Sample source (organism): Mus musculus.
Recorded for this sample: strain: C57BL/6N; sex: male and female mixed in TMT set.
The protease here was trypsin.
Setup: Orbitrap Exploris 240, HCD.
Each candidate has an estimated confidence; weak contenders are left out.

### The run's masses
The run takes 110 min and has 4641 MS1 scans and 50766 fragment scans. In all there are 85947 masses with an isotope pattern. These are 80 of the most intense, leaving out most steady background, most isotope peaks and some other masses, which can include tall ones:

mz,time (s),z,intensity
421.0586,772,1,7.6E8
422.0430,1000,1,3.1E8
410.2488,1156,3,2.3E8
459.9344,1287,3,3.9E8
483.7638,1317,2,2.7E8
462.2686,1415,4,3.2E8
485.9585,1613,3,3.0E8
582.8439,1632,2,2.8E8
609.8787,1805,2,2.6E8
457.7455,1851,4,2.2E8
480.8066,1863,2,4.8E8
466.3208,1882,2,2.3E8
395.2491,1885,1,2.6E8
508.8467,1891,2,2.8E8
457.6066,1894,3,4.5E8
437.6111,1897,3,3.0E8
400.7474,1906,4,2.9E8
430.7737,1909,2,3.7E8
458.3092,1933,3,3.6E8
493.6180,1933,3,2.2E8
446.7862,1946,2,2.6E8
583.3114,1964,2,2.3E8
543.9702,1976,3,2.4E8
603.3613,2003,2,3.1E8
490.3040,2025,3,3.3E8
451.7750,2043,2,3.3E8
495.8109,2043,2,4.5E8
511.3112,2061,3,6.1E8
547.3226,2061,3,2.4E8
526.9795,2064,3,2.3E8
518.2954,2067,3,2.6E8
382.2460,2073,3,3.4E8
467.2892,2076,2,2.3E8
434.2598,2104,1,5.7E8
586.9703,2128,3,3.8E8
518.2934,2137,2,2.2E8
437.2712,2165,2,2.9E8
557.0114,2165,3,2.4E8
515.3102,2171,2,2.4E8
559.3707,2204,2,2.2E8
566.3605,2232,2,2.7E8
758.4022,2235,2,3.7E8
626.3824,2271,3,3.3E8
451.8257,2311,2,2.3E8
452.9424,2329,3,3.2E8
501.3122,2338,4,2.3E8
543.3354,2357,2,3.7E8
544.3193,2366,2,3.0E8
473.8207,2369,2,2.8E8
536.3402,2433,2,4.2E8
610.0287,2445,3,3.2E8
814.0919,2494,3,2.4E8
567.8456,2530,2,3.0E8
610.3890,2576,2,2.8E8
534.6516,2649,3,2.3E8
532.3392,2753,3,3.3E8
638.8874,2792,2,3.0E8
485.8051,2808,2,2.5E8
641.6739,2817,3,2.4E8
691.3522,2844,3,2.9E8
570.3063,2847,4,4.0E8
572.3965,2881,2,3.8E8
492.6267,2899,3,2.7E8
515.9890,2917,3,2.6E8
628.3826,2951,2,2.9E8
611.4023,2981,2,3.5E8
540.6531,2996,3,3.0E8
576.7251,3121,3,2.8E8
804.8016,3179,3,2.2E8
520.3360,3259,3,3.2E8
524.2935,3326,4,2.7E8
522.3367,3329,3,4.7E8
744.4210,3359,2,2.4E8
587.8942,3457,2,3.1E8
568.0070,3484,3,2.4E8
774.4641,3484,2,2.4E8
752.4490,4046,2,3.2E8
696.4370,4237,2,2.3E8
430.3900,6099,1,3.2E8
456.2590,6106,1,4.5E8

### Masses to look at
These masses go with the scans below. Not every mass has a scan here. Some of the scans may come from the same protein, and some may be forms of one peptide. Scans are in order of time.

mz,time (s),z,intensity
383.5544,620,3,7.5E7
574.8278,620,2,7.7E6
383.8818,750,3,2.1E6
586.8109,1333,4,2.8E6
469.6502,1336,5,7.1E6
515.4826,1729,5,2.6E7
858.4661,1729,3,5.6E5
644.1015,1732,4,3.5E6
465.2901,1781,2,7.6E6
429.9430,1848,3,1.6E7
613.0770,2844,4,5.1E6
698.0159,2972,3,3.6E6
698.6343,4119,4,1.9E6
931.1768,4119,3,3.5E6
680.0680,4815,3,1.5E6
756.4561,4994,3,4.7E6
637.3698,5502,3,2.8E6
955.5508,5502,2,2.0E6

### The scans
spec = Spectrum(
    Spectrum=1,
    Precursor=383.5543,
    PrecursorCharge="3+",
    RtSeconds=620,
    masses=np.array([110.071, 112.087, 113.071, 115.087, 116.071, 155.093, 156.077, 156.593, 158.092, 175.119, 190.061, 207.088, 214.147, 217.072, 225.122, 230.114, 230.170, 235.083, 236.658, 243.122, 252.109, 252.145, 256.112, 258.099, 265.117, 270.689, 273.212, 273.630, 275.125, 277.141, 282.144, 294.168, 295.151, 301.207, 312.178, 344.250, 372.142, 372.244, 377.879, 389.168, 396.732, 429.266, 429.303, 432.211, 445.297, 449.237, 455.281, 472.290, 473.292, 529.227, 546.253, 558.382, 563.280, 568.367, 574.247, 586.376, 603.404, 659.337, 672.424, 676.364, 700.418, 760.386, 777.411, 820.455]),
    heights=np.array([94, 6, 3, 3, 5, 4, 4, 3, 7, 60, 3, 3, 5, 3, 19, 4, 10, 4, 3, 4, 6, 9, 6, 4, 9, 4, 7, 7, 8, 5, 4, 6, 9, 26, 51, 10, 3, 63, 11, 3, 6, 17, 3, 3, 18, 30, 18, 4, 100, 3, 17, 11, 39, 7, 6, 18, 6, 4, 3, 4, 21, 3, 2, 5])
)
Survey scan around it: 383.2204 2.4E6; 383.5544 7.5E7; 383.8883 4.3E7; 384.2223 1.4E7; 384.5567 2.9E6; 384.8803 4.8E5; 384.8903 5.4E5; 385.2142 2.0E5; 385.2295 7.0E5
Proposed sequence: [TMT6plex]-AATINHHR 99%
From: Long-chain fatty acid transport protein 2 (Slc27a2, O35488)
Fragment assignments: imm(H) (110.071), imm(R-NH3) (112.087), y(2)^2+ (156.593), y(1)-NH3 (158.092), y(1) (175.119), y(3)^2+ (225.122), tag ion (230.170), int NH (252.109), a(1) (273.212), y(4)-NH3^2+ (273.630), int HH (275.125), y(4)^2+ (282.144), y(2)-H2O (294.168), y(2)-NH3 (295.151), b(1) (301.207), y(2) (312.178), a(2) (344.250), b(2) (372.244), prec-NH3^3+ (377.879), int NHH (389.168), y(3)-NH3 (432.211), a(3) (445.297), y(3) (449.237), b(3)-H2O (455.281), b(3) (473.292), y(4)-NH3 (546.253), a(4) (558.382), y(4) (563.280), b(4)-H2O (568.367), b(4) (586.376), y(5)-NH3 (659.337), a(5) (672.424), y(5) (676.364), b(5) (700.418), y(6)-NH3 (760.386), y(6) (777.411), b(6)-NH3 (820.455)

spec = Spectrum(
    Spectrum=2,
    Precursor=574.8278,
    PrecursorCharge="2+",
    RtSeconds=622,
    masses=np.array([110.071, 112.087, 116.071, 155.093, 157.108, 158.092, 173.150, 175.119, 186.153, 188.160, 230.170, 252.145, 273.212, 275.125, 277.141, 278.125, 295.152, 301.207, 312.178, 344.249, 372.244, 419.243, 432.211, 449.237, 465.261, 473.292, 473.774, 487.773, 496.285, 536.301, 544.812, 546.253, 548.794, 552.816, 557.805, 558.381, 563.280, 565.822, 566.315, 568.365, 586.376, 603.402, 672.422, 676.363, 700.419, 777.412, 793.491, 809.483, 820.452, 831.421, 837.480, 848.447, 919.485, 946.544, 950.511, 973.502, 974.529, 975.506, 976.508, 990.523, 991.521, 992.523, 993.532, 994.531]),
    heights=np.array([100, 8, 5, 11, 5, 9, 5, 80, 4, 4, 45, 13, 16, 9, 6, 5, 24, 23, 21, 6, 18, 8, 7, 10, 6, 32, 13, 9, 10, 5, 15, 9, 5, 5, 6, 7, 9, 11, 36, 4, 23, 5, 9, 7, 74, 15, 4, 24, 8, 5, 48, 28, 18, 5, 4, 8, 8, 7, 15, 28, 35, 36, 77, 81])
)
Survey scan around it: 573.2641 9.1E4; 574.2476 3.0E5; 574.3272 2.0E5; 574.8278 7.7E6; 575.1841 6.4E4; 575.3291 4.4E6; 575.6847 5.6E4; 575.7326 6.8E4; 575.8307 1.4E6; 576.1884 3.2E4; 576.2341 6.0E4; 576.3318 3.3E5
The same neutral mass as scan 1, at another charge and at about the same time. Shared peaks include that scan's b(4), b(5), y(1), y(2), y(3), y(4), y(5) and y(6).
Proposed sequence: [TMT6plex]-AATINHHR 99%
From: Long-chain fatty acid transport protein 2 (Slc27a2, O35488)
Fragment assignments: imm(H) (110.071), imm(R-NH3) (112.087), y(1)-H2O (157.108), y(1)-NH3 (158.092), y(1) (175.119), tag ion (230.170), a(1) (273.212), int HH (275.125), y(2)-NH3 (295.152), b(1) (301.207), y(2) (312.178), a(2) (344.249), b(2) (372.244), b(6)^2+ (419.243), y(3)-NH3 (432.211), y(3) (449.237), b(3) (473.292), b(7)^2+ (487.773), y(4)-NH3 (546.253), a(4) (558.381), y(4) (563.280), prec-H2O^2+ (565.822), prec-NH3^2+ (566.315), b(4)-H2O (568.365), b(4) (586.376), a(5) (672.422), y(5) (676.363), b(5) (700.419), y(6) (777.412), a(6) (809.483), b(6)-NH3 (820.452), y(7)-NH3 (831.421), b(6) (837.480), y(7) (848.447), a(7) (946.544), b(7) (974.529)

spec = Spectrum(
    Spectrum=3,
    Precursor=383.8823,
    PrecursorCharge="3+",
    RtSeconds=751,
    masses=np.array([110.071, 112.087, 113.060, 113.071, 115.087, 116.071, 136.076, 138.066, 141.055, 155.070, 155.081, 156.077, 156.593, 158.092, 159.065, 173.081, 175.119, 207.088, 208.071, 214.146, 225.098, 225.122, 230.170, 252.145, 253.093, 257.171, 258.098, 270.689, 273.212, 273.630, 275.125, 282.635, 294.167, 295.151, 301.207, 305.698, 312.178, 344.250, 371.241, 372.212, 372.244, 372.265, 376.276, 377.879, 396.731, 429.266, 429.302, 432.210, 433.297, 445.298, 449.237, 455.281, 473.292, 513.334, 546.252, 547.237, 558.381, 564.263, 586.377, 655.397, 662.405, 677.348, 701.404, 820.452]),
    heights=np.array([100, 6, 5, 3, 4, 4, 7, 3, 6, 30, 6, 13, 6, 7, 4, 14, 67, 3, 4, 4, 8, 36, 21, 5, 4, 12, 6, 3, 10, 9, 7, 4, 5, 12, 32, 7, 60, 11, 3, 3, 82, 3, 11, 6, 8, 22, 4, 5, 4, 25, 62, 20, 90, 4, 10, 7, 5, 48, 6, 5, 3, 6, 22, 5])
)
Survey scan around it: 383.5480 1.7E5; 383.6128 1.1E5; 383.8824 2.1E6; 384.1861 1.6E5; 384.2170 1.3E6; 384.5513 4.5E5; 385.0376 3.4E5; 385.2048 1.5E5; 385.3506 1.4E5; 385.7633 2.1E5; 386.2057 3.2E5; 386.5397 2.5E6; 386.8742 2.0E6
Relative to scan 1, this peptide measures about 0.98 Da heavier. Shared peaks include scan 1's b(2), b(3), b(4), y(1), y(2), y(2)^2+, y(3) and y(3)^2+. Moved by the same mass, divided by the ion's charge: scan 1's b(5) to 701.404, y(4) to 564.263, y(4)^2+ to 282.635, y(5) to 677.348.
Proposed sequence: [TMT6plex]-AATIN[Deamidated]HHR 99%
From: Long-chain fatty acid transport protein 2 (Slc27a2, O35488)
Fragment assignments: imm(H) (110.071), imm(R-NH3) (112.087), y(2)^2+ (156.593), y(1)-NH3 (158.092), y(1) (175.119), int N[Deamidated]H-CO (225.098), y(3)^2+ (225.122), tag ion (230.170), int N[Deamidated]H (253.093), a(1) (273.212), int HH (275.125), y(4)^2+ (282.635), y(2)-H2O (294.167), y(2)-NH3 (295.151), b(1) (301.207), y(2) (312.178), a(2) (344.250), b(2) (372.244), prec-H2O^3+ (377.879), y(3)-NH3 (432.210), a(3) (445.298), y(3) (449.237), b(3)-H2O (455.281), b(3) (473.292), y(4)-H2O (546.252), y(4)-NH3 (547.237), a(4) (558.381), y(4) (564.263), b(4) (586.377), y(5) (677.348), b(5) (701.404), b(6)-H2O (820.452)

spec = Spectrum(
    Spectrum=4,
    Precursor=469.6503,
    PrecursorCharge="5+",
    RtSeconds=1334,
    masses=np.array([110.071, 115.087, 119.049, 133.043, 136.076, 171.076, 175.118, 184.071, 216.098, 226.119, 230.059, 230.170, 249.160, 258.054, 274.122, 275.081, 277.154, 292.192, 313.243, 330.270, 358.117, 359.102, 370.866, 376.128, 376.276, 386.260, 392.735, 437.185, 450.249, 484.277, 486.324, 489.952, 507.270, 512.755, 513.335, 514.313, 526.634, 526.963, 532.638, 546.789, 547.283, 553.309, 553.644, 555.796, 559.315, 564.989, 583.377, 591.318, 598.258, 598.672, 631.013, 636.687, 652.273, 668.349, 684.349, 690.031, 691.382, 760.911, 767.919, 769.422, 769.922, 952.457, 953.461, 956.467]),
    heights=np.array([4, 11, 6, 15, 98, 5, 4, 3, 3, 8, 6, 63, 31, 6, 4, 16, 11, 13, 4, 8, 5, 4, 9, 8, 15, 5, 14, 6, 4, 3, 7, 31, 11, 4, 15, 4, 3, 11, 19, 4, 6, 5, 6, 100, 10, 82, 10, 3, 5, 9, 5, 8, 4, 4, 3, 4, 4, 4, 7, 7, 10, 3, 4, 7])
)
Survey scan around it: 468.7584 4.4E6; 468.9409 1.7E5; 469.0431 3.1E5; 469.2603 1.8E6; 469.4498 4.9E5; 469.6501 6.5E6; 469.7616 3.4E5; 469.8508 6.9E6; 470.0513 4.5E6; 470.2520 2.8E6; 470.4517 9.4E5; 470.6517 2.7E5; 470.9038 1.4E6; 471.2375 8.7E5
Proposed sequence: YLC[Carbamidomethyl]NTPQK[TMT6plex]PNDRDHK[TMT6plex] 99%
From: Long-chain fatty acid transport protein 2 (Slc27a2, O35488)
Fragment assignments: imm(H) (110.071), imm(C(cam)) (133.043), imm(Y) (136.076), int NT (216.098), int PQ (226.119), tag ion (230.170), a(2) (249.160), int LC[Carbamidomethyl] (274.122), int C[Carbamidomethyl]N (275.081), b(2) (277.154), int C[Carbamidomethyl]NT-H2O (358.117), y(7)^3+ (370.866), int C[Carbamidomethyl]NT (376.128), y(1) (376.276), y(4)^2+ (392.735), b(3) (437.185), y(5)^2+ (450.249), int QK[TMT6plex] (486.324), y(8)^3+ (489.952), y(6)^2+ (507.270), y(2) (513.335), y(9)^3+ (532.638), y(7)-H2O^2+ (546.789), y(7)-NH3^2+ (547.283), y(7)^2+ (555.796), y(10)^3+ (564.989), int PQK[TMT6plex] (583.377), int PNDRD (598.258), y(11)^3+ (598.672), y(12)^3+ (636.687), b(5) (652.273), y(13)^3+ (690.031)

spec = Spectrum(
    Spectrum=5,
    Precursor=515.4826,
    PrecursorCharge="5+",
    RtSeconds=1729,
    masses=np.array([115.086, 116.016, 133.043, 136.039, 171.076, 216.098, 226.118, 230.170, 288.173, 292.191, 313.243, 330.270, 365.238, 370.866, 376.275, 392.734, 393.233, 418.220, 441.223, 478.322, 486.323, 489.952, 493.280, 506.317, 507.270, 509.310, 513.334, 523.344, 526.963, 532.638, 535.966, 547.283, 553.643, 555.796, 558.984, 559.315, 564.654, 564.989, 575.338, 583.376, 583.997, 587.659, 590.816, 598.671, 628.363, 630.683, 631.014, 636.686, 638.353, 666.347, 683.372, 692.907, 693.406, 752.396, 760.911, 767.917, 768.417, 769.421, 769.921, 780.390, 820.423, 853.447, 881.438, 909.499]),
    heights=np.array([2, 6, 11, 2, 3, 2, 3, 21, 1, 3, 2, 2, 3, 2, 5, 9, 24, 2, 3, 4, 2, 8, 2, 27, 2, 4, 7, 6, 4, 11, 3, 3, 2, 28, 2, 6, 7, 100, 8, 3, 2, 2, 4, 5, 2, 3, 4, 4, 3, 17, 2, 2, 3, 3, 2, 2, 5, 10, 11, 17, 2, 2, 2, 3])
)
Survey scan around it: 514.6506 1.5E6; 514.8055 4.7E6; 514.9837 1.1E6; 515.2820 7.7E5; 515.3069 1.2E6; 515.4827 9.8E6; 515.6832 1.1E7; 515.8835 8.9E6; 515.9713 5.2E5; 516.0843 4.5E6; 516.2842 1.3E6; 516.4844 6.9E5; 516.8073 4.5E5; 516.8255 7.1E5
Relative to scan 4, the neutral mass is about 229.16 Da heavier. Recurring here: scan 4's y(6)^2+, y(7)^2+, y(7)^3+, y(8)^3+, y(9)^3+, y(10)^3+, y(11)^3+ and y(12)^3+. Shifted by that mass: that scan's b(2) to 506.317, b(3) to 666.347, b(5) to 881.438.
Proposed sequence: [TMT6plex]-YLC[Carbamidomethyl]NTPQK[TMT6plex]PNDRDHK[TMT6plex] 99%
From: Long-chain fatty acid transport protein 2 (Slc27a2, O35488)
Fragment assignments: imm(C(cam)) (133.043), int NT (216.098), int PQ (226.118), tag ion (230.170), a(1) (365.238), y(7)^3+ (370.866), y(1) (376.275), y(4)^2+ (392.734), b(1) (393.233), a(2) (478.322), int QK[TMT6plex] (486.323), y(8)^3+ (489.952), b(2) (506.317), y(6)^2+ (507.270), y(2) (513.334), y(9)^3+ (532.638), y(7)-NH3^2+ (547.283), y(7)^2+ (555.796), y(10)^3+ (564.989), int PQK[TMT6plex] (583.376), y(11)^3+ (598.671), y(3) (628.363), y(12)^3+ (636.686), a(3) (638.353), b(3) (666.347), a(4) (752.396), b(4) (780.390), a(5) (853.447), b(5) (881.438), int PQK[TMT6plex]PND (909.499)

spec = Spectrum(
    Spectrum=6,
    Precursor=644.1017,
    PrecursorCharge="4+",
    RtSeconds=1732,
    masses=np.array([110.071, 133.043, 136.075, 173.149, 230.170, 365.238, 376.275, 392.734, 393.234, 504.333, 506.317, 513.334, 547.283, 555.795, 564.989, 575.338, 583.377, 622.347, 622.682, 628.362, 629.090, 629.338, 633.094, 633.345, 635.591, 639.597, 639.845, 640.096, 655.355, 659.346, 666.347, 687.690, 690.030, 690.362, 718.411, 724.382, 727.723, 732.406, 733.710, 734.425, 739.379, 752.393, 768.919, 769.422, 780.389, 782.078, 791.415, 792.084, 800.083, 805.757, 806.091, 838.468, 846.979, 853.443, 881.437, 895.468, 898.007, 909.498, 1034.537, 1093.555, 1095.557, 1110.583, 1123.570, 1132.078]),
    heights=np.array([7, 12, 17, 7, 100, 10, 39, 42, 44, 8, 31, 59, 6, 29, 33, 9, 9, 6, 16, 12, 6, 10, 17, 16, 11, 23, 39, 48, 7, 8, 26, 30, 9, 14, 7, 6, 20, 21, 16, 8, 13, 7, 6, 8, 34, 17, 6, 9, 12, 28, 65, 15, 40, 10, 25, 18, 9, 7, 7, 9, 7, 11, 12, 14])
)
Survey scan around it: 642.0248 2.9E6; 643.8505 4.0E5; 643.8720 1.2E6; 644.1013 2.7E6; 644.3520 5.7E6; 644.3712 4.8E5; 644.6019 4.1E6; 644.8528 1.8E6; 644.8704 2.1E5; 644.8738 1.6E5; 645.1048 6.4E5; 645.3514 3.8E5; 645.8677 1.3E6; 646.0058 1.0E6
Same neutral mass as scan 5, at another charge and at about the same time. Shared peaks include that scan's b(4), b(5), y(1), y(2), y(3), y(4)^2+, y(7)^2+ and y(10)^3+.
Proposed sequence: [TMT6plex]-YLC[Carbamidomethyl]NTPQK[TMT6plex]PNDRDHK[TMT6plex] 99%
From: Long-chain fatty acid transport protein 2 (Slc27a2, O35488)
Fragment assignments: imm(H) (110.071), imm(C(cam)) (133.043), imm(Y) (136.075), tag ion (230.170), a(1) (365.238), y(1) (376.275), y(4)^2+ (392.734), b(1) (393.234), b(2) (506.317), y(2) (513.334), y(7)-NH3^2+ (547.283), y(7)^2+ (555.795), y(10)^3+ (564.989), int PQK[TMT6plex] (583.377), y(3) (628.362), prec-H2O^4+ (639.597), prec-NH3^4+ (639.845), prec-NH3^4+ M+1 (640.096), b(3) (666.347), b(13)^3+ (687.690), y(13)^3+ (690.030), y(13)^3+ M+1 (690.362), y(14)^3+ (727.723), b(8)^2+ (732.406), y(8)^2+ (734.425), a(4) (752.393), b(4) (780.389), y(10)-NH3^2+ (838.468), y(10)^2+ (846.979), a(5) (853.443), b(5) (881.437), b(11)^2+ (895.468), int PQK[TMT6plex]PND (909.498), y(13)^2+ (1034.537), y(7)-NH3 (1093.555), y(7) (1110.583)

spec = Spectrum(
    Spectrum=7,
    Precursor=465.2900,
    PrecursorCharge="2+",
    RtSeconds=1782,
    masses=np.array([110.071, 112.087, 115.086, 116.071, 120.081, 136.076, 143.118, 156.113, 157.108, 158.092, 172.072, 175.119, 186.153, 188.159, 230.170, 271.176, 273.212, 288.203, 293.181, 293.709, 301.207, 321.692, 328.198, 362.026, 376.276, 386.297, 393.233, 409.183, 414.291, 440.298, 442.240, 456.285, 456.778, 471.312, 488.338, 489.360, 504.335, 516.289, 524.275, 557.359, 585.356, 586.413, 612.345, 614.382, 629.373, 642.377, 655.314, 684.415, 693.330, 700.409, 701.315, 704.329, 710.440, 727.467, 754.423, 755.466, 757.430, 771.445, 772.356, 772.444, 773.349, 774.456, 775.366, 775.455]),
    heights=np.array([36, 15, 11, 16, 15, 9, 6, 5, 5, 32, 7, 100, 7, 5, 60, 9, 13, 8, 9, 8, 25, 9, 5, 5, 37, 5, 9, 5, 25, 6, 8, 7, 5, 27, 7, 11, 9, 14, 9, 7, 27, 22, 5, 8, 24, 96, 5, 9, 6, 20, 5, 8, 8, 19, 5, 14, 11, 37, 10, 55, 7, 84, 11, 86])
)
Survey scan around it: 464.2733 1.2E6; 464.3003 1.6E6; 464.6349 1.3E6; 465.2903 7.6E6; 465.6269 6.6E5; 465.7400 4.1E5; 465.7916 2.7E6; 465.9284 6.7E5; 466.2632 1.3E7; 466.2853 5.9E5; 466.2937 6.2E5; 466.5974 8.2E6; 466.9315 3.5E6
Proposed sequence: [TMT6plex]-ALGNGLR 99%
From: Long-chain fatty acid transport protein 2 (Slc27a2, O35488) (or a close relative)
Fragment assignments: imm(R-NH3) (112.087), y(1)-H2O (157.108), y(1)-NH3 (158.092), y(1) (175.119), tag ion (230.170), y(2)-NH3 (271.176), a(1) (273.212), y(2) (288.203), b(1) (301.207), y(3)-NH3 (328.198), a(2) (386.297), b(2) (414.291), y(4)-NH3 (442.240), prec-H2O^2+ (456.285), prec-NH3^2+ (456.778), b(3) (471.312), y(5) (516.289), a(4) (557.359), b(4) (585.356), y(6)-NH3 (612.345), a(5) (614.382), y(6) (629.373), b(5) (642.377), a(6) (727.467), b(6) (755.466)

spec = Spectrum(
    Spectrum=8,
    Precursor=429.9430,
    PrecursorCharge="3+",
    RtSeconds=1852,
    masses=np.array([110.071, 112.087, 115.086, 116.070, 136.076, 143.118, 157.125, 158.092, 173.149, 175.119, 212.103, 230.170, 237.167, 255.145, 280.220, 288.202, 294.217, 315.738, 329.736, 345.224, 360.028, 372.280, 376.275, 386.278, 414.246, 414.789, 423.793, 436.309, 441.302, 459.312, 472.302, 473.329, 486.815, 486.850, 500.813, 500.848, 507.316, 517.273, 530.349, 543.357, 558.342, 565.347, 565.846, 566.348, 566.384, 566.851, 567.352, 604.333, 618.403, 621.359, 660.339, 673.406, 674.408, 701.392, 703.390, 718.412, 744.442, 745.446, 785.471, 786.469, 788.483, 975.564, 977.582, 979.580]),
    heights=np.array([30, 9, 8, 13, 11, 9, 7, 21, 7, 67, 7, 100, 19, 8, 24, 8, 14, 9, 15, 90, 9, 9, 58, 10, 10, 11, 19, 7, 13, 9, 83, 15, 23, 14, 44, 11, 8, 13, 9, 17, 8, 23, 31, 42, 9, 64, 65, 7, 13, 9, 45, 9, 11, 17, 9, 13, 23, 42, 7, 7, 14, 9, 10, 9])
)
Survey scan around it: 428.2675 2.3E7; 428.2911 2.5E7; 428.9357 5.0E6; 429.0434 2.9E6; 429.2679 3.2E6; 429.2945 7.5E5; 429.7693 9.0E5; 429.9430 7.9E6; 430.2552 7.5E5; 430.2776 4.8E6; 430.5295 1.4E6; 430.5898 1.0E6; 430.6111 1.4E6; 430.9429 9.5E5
Proposed sequence: [TMT6plex]-K[TMT6plex]ALGN[Deamidated]GLR 99%
From: Long-chain fatty acid transport protein 2 (Slc27a2, O35488)
Fragment assignments: imm(R-NH3) (112.087), y(1)-NH3 (158.092), y(1) (175.119), tag ion (230.170), y(2) (288.202), b(1)^2+ (294.217), b(2)^2+ (329.736), y(3) (345.224), b(3)^2+ (386.278), b(4)^2+ (414.789), b(5)^2+ (472.302), b(6)^2+ (500.813), y(5) (517.273), y(7) (701.392)

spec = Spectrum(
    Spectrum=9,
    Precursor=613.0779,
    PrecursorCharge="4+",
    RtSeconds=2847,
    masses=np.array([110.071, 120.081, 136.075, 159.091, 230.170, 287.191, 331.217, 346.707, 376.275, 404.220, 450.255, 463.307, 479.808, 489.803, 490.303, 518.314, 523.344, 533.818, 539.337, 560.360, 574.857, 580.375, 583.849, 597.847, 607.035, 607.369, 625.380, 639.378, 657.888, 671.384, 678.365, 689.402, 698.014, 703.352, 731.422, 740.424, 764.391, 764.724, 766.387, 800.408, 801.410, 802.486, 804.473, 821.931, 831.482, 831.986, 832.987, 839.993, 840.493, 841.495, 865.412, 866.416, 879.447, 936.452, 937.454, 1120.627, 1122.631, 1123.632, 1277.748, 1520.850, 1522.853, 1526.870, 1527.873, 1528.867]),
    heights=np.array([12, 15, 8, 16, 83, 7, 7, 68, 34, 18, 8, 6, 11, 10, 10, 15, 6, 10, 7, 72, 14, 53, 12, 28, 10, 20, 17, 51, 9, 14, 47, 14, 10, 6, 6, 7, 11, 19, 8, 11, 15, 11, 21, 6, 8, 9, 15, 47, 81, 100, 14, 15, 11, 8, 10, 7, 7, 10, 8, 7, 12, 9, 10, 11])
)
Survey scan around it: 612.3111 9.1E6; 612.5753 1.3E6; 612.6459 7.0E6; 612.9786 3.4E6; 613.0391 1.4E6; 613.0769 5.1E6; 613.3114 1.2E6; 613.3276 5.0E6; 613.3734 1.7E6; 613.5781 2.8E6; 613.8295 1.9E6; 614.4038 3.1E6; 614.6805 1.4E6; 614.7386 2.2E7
Proposed sequence: [TMT6plex]-SK[TMT6plex]FSASQFWDDC[Carbamidomethyl]RK[TMT6plex] 99%
From: Long-chain fatty acid transport protein 2 (Slc27a2, O35488)
Fragment assignments: imm(F) (120.081), imm(W) (159.091), tag ion (230.170), y(3)^2+ (346.707), y(1) (376.275), y(4)^2+ (404.220), b(5)^2+ (490.303), b(6)^2+ (533.818), b(7)^2+ (597.847), b(8)^2+ (671.384), b(10)^2+ (821.931), b(11)^2+ (879.447)
Probable second peptide in the scan: [TMT6plex]-GYLDK[TMT6plex]LEPSK[TMT6plex] (3+), giving b(2) (450.255), y(2) (463.307), y(3) (560.360), b(4) (678.365), y(4) (689.402), y(5) (802.486), b(7) (1277.748)

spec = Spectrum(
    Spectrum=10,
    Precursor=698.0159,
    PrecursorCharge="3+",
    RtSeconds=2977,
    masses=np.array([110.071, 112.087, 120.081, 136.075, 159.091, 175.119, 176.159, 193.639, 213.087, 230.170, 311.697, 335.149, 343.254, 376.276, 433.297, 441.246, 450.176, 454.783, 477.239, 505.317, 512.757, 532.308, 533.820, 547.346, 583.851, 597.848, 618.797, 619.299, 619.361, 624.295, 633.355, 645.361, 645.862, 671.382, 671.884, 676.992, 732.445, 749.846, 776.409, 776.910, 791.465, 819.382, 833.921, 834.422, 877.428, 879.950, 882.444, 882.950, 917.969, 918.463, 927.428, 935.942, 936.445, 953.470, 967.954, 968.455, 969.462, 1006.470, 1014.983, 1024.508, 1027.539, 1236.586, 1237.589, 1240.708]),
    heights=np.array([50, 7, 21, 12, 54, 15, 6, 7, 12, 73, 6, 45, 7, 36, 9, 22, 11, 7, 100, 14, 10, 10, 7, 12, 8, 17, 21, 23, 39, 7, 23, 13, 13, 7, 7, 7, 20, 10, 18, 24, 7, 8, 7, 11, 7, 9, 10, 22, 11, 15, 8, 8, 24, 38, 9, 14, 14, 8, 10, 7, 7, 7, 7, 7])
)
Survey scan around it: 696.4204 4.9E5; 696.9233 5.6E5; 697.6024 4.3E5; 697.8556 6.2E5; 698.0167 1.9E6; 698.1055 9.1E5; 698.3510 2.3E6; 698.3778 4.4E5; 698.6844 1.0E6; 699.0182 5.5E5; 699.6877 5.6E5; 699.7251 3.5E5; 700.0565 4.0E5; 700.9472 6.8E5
Compared with scan 9, this peptide measures about 357.26 Da lighter. Shared peaks include that scan's b(6)^2+, b(7)^2+ and b(8)^2+.
Proposed sequence: [TMT6plex]-SK[TMT6plex]FSASQFWDDC[Carbamidomethyl]R 99%
From: Long-chain fatty acid transport protein 2 (Slc27a2, O35488)
Fragment assignments: imm(R-NH3) (112.087), imm(F) (120.081), imm(W) (159.091), y(1) (175.119), tag ion (230.170), y(2) (335.149), y(3) (450.176), b(4)^2+ (454.783), b(6)^2+ (533.820), b(7)^2+ (597.848), b(8)^2+ (671.382), b(8)^2+ M+1 (671.884)
Probable second peptide in the scan: [TMT6plex]-RYTMGDAPDFDRSQWLNEK[TMT6plex] (4+), giving y(1) (376.276), y(2) (505.317), y(3) (619.361), y(4) (732.445), b(6) (953.470), b(7) (1024.508), b(9) (1236.586)

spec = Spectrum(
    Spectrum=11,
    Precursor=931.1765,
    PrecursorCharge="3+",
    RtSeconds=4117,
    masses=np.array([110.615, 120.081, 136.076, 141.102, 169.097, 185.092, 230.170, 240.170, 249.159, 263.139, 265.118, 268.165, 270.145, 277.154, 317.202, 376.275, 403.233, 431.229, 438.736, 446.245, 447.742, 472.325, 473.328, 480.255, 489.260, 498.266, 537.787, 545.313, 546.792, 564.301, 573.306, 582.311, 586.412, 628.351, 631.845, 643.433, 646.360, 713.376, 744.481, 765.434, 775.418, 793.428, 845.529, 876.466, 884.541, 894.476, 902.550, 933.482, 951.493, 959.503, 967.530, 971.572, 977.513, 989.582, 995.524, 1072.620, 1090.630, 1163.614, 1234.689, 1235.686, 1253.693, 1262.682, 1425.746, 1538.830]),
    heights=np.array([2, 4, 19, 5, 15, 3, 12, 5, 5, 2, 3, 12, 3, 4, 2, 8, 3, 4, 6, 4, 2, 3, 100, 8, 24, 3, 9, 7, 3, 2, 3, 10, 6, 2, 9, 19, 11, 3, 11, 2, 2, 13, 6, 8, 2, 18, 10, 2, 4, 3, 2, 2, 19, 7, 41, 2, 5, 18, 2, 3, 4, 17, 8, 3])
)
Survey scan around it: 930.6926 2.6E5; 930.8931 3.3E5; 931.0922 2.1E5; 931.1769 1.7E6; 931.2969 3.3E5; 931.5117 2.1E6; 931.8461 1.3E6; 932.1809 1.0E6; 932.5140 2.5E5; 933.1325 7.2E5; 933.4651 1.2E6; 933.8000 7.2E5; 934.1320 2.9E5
Proposed sequence: [TMT6plex]-SEVTFTTPAVYIYTSGTTGLPK[TMT6plex] 99%
From: Long-chain fatty acid transport protein 2 (Slc27a2, O35488)
Fragment assignments: imm(F) (120.081), imm(Y) (136.076), int PA-CO (141.102), int PA (169.097), tag ion (230.170), int YI-CO (249.159), int VY (263.139), int YT (265.118), int PAV (268.165), int TPA (270.145), int YI (277.154), b(1) (317.202), y(1) (376.275), int PAVY (431.229), b(2) (446.245), y(2) (473.328), b(3) (545.313), y(3) (586.412), b(4)-H2O (628.351), y(4) (643.433), b(4) (646.360), y(5) (744.481), a(5) (765.434), b(5)-H2O (775.418), b(5) (793.428), y(6) (845.529), b(6)-H2O (876.466), y(7)-H2O (884.541), b(6) (894.476), y(7) (902.550), a(7) (967.530), y(8)-H2O (971.572), b(7)-H2O (977.513), y(8) (989.582), b(7) (995.524), y(9)-H2O (1072.620), y(9) (1090.630), b(9) (1163.614), a(10) (1234.689), y(10)-H2O (1235.686), y(10) (1253.693), b(10) (1262.682), b(11) (1425.746), b(12) (1538.830)

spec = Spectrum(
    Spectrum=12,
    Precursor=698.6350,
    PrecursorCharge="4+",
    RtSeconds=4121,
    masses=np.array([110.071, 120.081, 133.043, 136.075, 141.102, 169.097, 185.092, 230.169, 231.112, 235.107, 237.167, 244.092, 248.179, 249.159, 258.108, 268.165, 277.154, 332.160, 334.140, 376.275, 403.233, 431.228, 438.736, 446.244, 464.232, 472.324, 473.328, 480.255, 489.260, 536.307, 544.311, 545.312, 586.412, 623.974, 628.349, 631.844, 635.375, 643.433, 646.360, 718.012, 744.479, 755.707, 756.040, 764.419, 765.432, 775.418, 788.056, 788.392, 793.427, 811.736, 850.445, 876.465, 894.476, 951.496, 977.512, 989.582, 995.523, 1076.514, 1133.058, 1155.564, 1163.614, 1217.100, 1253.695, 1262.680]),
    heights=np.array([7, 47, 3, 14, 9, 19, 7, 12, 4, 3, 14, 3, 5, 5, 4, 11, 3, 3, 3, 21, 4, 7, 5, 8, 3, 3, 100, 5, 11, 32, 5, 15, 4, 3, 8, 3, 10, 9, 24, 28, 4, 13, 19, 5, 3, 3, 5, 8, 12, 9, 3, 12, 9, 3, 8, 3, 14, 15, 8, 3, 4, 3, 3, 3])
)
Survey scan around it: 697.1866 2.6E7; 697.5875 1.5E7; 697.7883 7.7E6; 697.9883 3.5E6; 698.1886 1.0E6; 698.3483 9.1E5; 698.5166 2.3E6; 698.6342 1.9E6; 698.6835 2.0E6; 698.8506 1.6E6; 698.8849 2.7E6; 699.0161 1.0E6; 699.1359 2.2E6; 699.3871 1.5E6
The same neutral mass as scan 11, in a different charge state and at about the same time. The peaks in common include that scan's b(10), y(1), y(2), y(3), y(4), y(5), y(8) and y(10).
Proposed sequence: [TMT6plex]-SEVTFTTPAVYIYTSGTTGLPK[TMT6plex] 99%
From: Long-chain fatty acid transport protein 2 (Slc27a2, O35488)
Fragment assignments: imm(F) (120.081), imm(Y) (136.075), int PA-CO (141.102), int PA (169.097), tag ion (230.169), y(2)^2+ (237.167), int YI-CO (249.159), int PAV (268.165), int YI (277.154), y(1) (376.275), int PAVY (431.228), b(2) (446.244), y(2) (473.328), int PAVYI (544.311), b(3) (545.312), y(3) (586.412), b(4)-H2O (628.349), y(4) (643.433), b(4) (646.360), y(5) (744.479), a(5) (765.432), b(5)-H2O (775.418), b(5) (793.427), b(6)-H2O (876.465), b(6) (894.476), b(7)-H2O (977.512), y(8) (989.582), b(7) (995.523), b(9) (1163.614), y(10) (1253.695), b(10) (1262.680)

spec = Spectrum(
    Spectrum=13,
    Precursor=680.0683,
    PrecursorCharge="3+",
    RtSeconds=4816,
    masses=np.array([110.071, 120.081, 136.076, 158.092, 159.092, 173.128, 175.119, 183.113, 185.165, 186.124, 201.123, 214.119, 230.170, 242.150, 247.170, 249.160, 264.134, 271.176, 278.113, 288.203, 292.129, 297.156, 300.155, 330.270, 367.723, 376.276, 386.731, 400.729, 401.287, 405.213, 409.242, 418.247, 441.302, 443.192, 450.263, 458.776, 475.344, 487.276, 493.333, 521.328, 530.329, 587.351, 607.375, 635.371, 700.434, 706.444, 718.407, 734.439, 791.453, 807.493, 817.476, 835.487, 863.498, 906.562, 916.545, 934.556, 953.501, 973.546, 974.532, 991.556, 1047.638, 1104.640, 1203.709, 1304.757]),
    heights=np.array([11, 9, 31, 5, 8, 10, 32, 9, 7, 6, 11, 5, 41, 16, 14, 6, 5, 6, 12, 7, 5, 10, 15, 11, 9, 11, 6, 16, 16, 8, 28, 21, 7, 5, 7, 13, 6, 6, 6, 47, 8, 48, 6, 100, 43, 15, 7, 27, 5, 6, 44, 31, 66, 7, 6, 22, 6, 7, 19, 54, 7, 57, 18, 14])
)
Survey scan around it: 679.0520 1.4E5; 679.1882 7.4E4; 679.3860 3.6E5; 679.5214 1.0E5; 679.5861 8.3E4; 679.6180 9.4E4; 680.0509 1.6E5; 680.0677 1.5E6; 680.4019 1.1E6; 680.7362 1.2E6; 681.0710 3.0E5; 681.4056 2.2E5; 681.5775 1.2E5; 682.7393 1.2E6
Proposed sequence: K[TMT6plex]YNVTVIQYIGELLR 98%
From: Long-chain fatty acid transport protein 2 (Slc27a2, O35488)
Fragment assignments: imm(Y) (136.076), y(1)-NH3 (158.092), int VT-CO (173.128), y(1) (175.119), int VT-H2O (183.113), int NV-CO (186.124), int VT (201.123), int NV (214.119), tag ion (230.170), int IQ (242.150), int QY-CO (264.134), y(2)-NH3 (271.176), int YN (278.113), y(2) (288.203), int QY (292.129), int IGE (300.155), a(1) (330.270), b(4)^2+ (367.723), y(3) (401.287), int IQY (405.213), b(5)-H2O^2+ (409.242), b(5)^2+ (418.247), b(6)-H2O^2+ (458.776), y(8)-H2O^2+ (487.276), a(2) (493.333), b(2) (521.328), y(4) (530.329), y(5) (587.351), a(3) (607.375), b(3) (635.371), y(6) (700.434), a(4) (706.444), b(4) (734.439), a(5) (807.493), b(5)-H2O (817.476), b(5) (835.487), y(7) (863.498), a(6) (906.562), b(6)-H2O (916.545), b(6) (934.556), y(8)-H2O (973.546), y(8)-NH3 (974.532), y(8) (991.556), b(7) (1047.638), y(9) (1104.640), y(10) (1203.709), y(11) (1304.757)

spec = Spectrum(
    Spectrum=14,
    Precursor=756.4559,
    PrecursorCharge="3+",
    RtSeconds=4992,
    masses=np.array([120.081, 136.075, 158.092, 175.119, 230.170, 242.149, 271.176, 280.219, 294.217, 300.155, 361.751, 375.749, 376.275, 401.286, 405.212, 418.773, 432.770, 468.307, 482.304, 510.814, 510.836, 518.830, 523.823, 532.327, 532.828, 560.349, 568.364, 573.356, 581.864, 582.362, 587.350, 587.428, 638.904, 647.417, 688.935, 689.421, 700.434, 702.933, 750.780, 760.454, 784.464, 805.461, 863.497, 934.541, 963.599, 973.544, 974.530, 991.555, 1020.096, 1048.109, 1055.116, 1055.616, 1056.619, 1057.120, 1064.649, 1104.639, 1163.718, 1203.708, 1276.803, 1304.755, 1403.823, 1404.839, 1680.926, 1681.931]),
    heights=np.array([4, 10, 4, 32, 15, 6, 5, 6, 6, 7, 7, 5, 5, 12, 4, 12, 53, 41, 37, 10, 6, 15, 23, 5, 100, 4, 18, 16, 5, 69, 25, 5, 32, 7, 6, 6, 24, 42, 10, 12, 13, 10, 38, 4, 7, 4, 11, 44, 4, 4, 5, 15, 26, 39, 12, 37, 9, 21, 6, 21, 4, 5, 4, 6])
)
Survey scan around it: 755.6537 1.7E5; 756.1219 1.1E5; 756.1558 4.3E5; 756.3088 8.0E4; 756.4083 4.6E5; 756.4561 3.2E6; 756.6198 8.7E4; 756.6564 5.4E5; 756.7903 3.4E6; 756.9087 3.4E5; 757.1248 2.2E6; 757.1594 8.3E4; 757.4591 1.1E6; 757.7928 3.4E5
Compared with scan 13, this peptide measures about 229.16 Da heavier. Shared peaks include scan 13's y(3), y(5), y(6), y(7), y(8), y(9), y(10) and y(11). Shifted by that mass, divided by the ion's charge: scan 13's b(4) to 963.599, b(4)^2+ to 482.304, b(5) to 1064.649, b(5)^2+ to 532.828, b(6) to 1163.718.
Proposed sequence: [TMT6plex]-K[TMT6plex]YNVTVIQYIGELLR 99%
From: Long-chain fatty acid transport protein 2 (Slc27a2, O35488)
Fragment assignments: imm(Y) (136.075), y(1)-NH3 (158.092), y(1) (175.119), tag ion (230.170), int IQ (242.149), y(2)-NH3 (271.176), b(1)^2+ (294.217), int IGE (300.155), b(2)^2+ (375.749), y(3) (401.286), int IQY (405.212), b(3)^2+ (432.770), b(4)^2+ (482.304), b(5)-H2O^2+ (523.823), b(5)^2+ (532.828), b(6)-H2O^2+ (573.356), b(6)^2+ (582.362), y(5) (587.350), b(1) (587.428), b(7)^2+ (638.904), y(6) (700.434), b(8)^2+ (702.933), prec-NH3^3+ (750.780), b(9)^2+ (784.464), y(7) (863.497), b(4) (963.599), y(8)-H2O (973.544), y(8)-NH3 (974.530), y(8) (991.555), b(5) (1064.649), y(9) (1104.639), b(6) (1163.718), y(10) (1203.708), b(7) (1276.803), y(11) (1304.755), y(12) (1403.823), y(14) (1680.926), y(14) M+1 (1681.931)

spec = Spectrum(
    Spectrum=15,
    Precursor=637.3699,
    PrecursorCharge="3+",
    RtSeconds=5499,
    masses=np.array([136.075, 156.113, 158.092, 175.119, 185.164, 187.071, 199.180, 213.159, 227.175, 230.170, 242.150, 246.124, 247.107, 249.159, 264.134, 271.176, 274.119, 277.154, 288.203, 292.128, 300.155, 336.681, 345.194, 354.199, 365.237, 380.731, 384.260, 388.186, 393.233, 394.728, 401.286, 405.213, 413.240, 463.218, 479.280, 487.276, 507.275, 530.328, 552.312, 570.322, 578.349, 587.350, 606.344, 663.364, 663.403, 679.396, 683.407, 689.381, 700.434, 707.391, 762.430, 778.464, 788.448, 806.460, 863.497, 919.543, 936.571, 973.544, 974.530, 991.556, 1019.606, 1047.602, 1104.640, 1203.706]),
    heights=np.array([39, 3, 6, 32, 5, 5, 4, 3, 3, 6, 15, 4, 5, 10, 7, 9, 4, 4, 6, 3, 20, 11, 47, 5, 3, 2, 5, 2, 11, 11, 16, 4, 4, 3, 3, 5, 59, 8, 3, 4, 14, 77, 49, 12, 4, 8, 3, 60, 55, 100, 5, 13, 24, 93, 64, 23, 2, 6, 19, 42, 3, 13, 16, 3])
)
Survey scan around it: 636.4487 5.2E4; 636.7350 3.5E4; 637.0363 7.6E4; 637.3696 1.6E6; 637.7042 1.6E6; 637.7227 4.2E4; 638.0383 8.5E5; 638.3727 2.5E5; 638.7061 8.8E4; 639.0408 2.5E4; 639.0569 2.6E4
Against scan 13, the neutral mass is about 128.10 Da lighter. Shared peaks include that scan's y(3), y(4), y(5), y(6), y(7), y(8), y(9) and y(10). Shifted by that mass: scan 13's b(2) to 393.233 (b(1) here), b(3) to 507.275 (b(2) here), b(4) to 606.344 (b(3) here), b(5) to 707.391 (b(4) here), b(6) to 806.460 (b(5) here).
Proposed sequence: [TMT6plex]-YNVTVIQYIGELLR 99%
From: Long-chain fatty acid transport protein 2 (Slc27a2, O35488)
Fragment assignments: imm(Y) (136.075), y(1)-NH3 (158.092), y(1) (175.119), int VI-CO (185.164), int GE (187.071), int LL-CO (199.180), int VI (213.159), int LL (227.175), tag ion (230.170), int IQ (242.150), int YI-CO (249.159), int QY-CO (264.134), y(2)-NH3 (271.176), int YI (277.154), y(2) (288.203), int QY (292.128), int IGE (300.155), a(1) (365.237), y(3)-NH3 (384.260), b(1) (393.233), y(3) (401.286), int IQY (405.213), int IGEL (413.240), int YIGE (463.218), a(2) (479.280), y(8)-H2O^2+ (487.276), b(2) (507.275), y(4) (530.328), y(5)-NH3 (570.322), a(3) (578.349), y(5) (587.350), b(3) (606.344), a(4) (679.396), y(6)-NH3 (683.407), b(4)-H2O (689.381), y(6) (700.434), b(4) (707.391), a(5) (778.464), b(5)-H2O (788.448), b(5) (806.460), y(7) (863.497), b(6) (919.543), y(8)-H2O (973.544), y(8)-NH3 (974.530), y(8) (991.556), a(7) (1019.606), b(7) (1047.602), y(9) (1104.640), y(10) (1203.706)

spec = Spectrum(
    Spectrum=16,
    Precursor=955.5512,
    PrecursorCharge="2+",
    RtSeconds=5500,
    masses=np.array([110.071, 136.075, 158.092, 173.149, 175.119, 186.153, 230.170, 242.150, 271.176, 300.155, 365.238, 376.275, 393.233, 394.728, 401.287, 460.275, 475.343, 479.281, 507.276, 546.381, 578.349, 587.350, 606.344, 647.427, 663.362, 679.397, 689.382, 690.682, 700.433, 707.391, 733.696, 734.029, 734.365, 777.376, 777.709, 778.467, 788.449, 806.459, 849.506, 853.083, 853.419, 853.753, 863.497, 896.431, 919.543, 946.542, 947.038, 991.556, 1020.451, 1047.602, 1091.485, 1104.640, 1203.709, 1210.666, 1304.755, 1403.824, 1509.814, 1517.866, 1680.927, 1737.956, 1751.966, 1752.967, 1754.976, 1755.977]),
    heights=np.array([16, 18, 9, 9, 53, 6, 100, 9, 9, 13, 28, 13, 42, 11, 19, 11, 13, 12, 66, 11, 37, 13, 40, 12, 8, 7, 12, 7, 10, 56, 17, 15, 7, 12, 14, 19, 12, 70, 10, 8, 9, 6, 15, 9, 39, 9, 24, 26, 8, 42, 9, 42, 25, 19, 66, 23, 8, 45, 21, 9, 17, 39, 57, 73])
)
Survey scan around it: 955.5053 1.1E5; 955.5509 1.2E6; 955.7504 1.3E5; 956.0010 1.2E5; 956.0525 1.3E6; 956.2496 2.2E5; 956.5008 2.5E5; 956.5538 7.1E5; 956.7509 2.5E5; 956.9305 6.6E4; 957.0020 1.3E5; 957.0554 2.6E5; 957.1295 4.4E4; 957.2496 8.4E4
The same neutral mass as scan 15, at another charge and at about the same time. Shared peaks include that scan's y(1), y(3), y(5), y(6), y(7), y(8), y(9) and y(10).
Proposed sequence: [TMT6plex]-YNVTVIQYIGELLR 99%
From: Long-chain fatty acid transport protein 2 (Slc27a2, O35488)
Fragment assignments: imm(Y) (136.075), y(1)-NH3 (158.092), y(1) (175.119), tag ion (230.170), int IQ (242.150), y(2)-NH3 (271.176), int IGE (300.155), a(1) (365.238), b(1) (393.233), y(3) (401.287), a(2) (479.281), b(2) (507.276), a(3) (578.349), y(5) (587.350), b(3) (606.344), a(4) (679.397), b(4)-H2O (689.382), y(6) (700.433), b(4) (707.391), b(5)-H2O (788.449), b(5) (806.459), y(7) (863.497), b(6) (919.543), prec-H2O^2+ (946.542), prec-NH3^2+ (947.038), y(8) (991.556), b(7) (1047.602), y(9) (1104.640), y(10) (1203.709), b(8) (1210.666), y(11) (1304.755), y(12) (1403.824), b(11) (1509.814), y(13) (1517.866)
Probable second peptide in the scan: [TMT6plex]-GQDMETEAHQNK[TMT6plex]LEEMINELAVAMTAVK[TMT6plex] (4+), giving y(1) (376.275), y(2) (475.343), y(3) (546.381), y(4) (647.427), y(5) (778.467), y(6) (849.506), b(7) (1020.451), b(8) (1091.485)

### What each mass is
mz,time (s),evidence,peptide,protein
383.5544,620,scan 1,[TMT6plex]-AATINHHR,Slc27a2
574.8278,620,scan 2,[TMT6plex]-AATINHHR,Slc27a2
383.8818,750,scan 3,[TMT6plex]-AATIN[Deamidated]HHR,Slc27a2
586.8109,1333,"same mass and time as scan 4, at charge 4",YLC[Carbamidomethyl]NTPQK[TMT6plex]PNDRDHK[TMT6plex],Slc27a2
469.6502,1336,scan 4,YLC[Carbamidomethyl]NTPQK[TMT6plex]PNDRDHK[TMT6plex],Slc27a2
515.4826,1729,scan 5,[TMT6plex]-YLC[Carbamidomethyl]NTPQK[TMT6plex]PNDRDHK[TMT6plex],Slc27a2
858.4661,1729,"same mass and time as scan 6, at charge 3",[TMT6plex]-YLC[Carbamidomethyl]NTPQK[TMT6plex]PNDRDHK[TMT6plex],Slc27a2
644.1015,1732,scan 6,[TMT6plex]-YLC[Carbamidomethyl]NTPQK[TMT6plex]PNDRDHK[TMT6plex],Slc27a2
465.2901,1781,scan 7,[TMT6plex]-ALGNGLR,Slc27a2 (or a close relative)
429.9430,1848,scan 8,[TMT6plex]-K[TMT6plex]ALGN[Deamidated]GLR,Slc27a2
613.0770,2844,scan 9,[TMT6plex]-SK[TMT6plex]FSASQFWDDC[Carbamidomethyl]RK[TMT6plex],Slc27a2
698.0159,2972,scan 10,[TMT6plex]-SK[TMT6plex]FSASQFWDDC[Carbamidomethyl]R,Slc27a2
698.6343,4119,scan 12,[TMT6plex]-SEVTFTTPAVYIYTSGTTGLPK[TMT6plex],Slc27a2
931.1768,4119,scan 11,[TMT6plex]-SEVTFTTPAVYIYTSGTTGLPK[TMT6plex],Slc27a2
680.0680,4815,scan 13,K[TMT6plex]YNVTVIQYIGELLR,Slc27a2
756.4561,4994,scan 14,[TMT6plex]-K[TMT6plex]YNVTVIQYIGELLR,Slc27a2
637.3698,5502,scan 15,[TMT6plex]-YNVTVIQYIGELLR,Slc27a2
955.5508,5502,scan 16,[TMT6plex]-YNVTVIQYIGELLR,Slc27a2

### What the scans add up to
- Scans 1, 2, 3, 4, 5, 6, 7, 8, 9, 10, 11, 12, 13, 14, 15 and 16: 9 peptides of Long-chain fatty acid transport protein 2 (Slc27a2, O35488). These scans cover residues 212-241, 290-332 and 335-342 of its 620 residues. 1 of the peptides could also come from a close relative.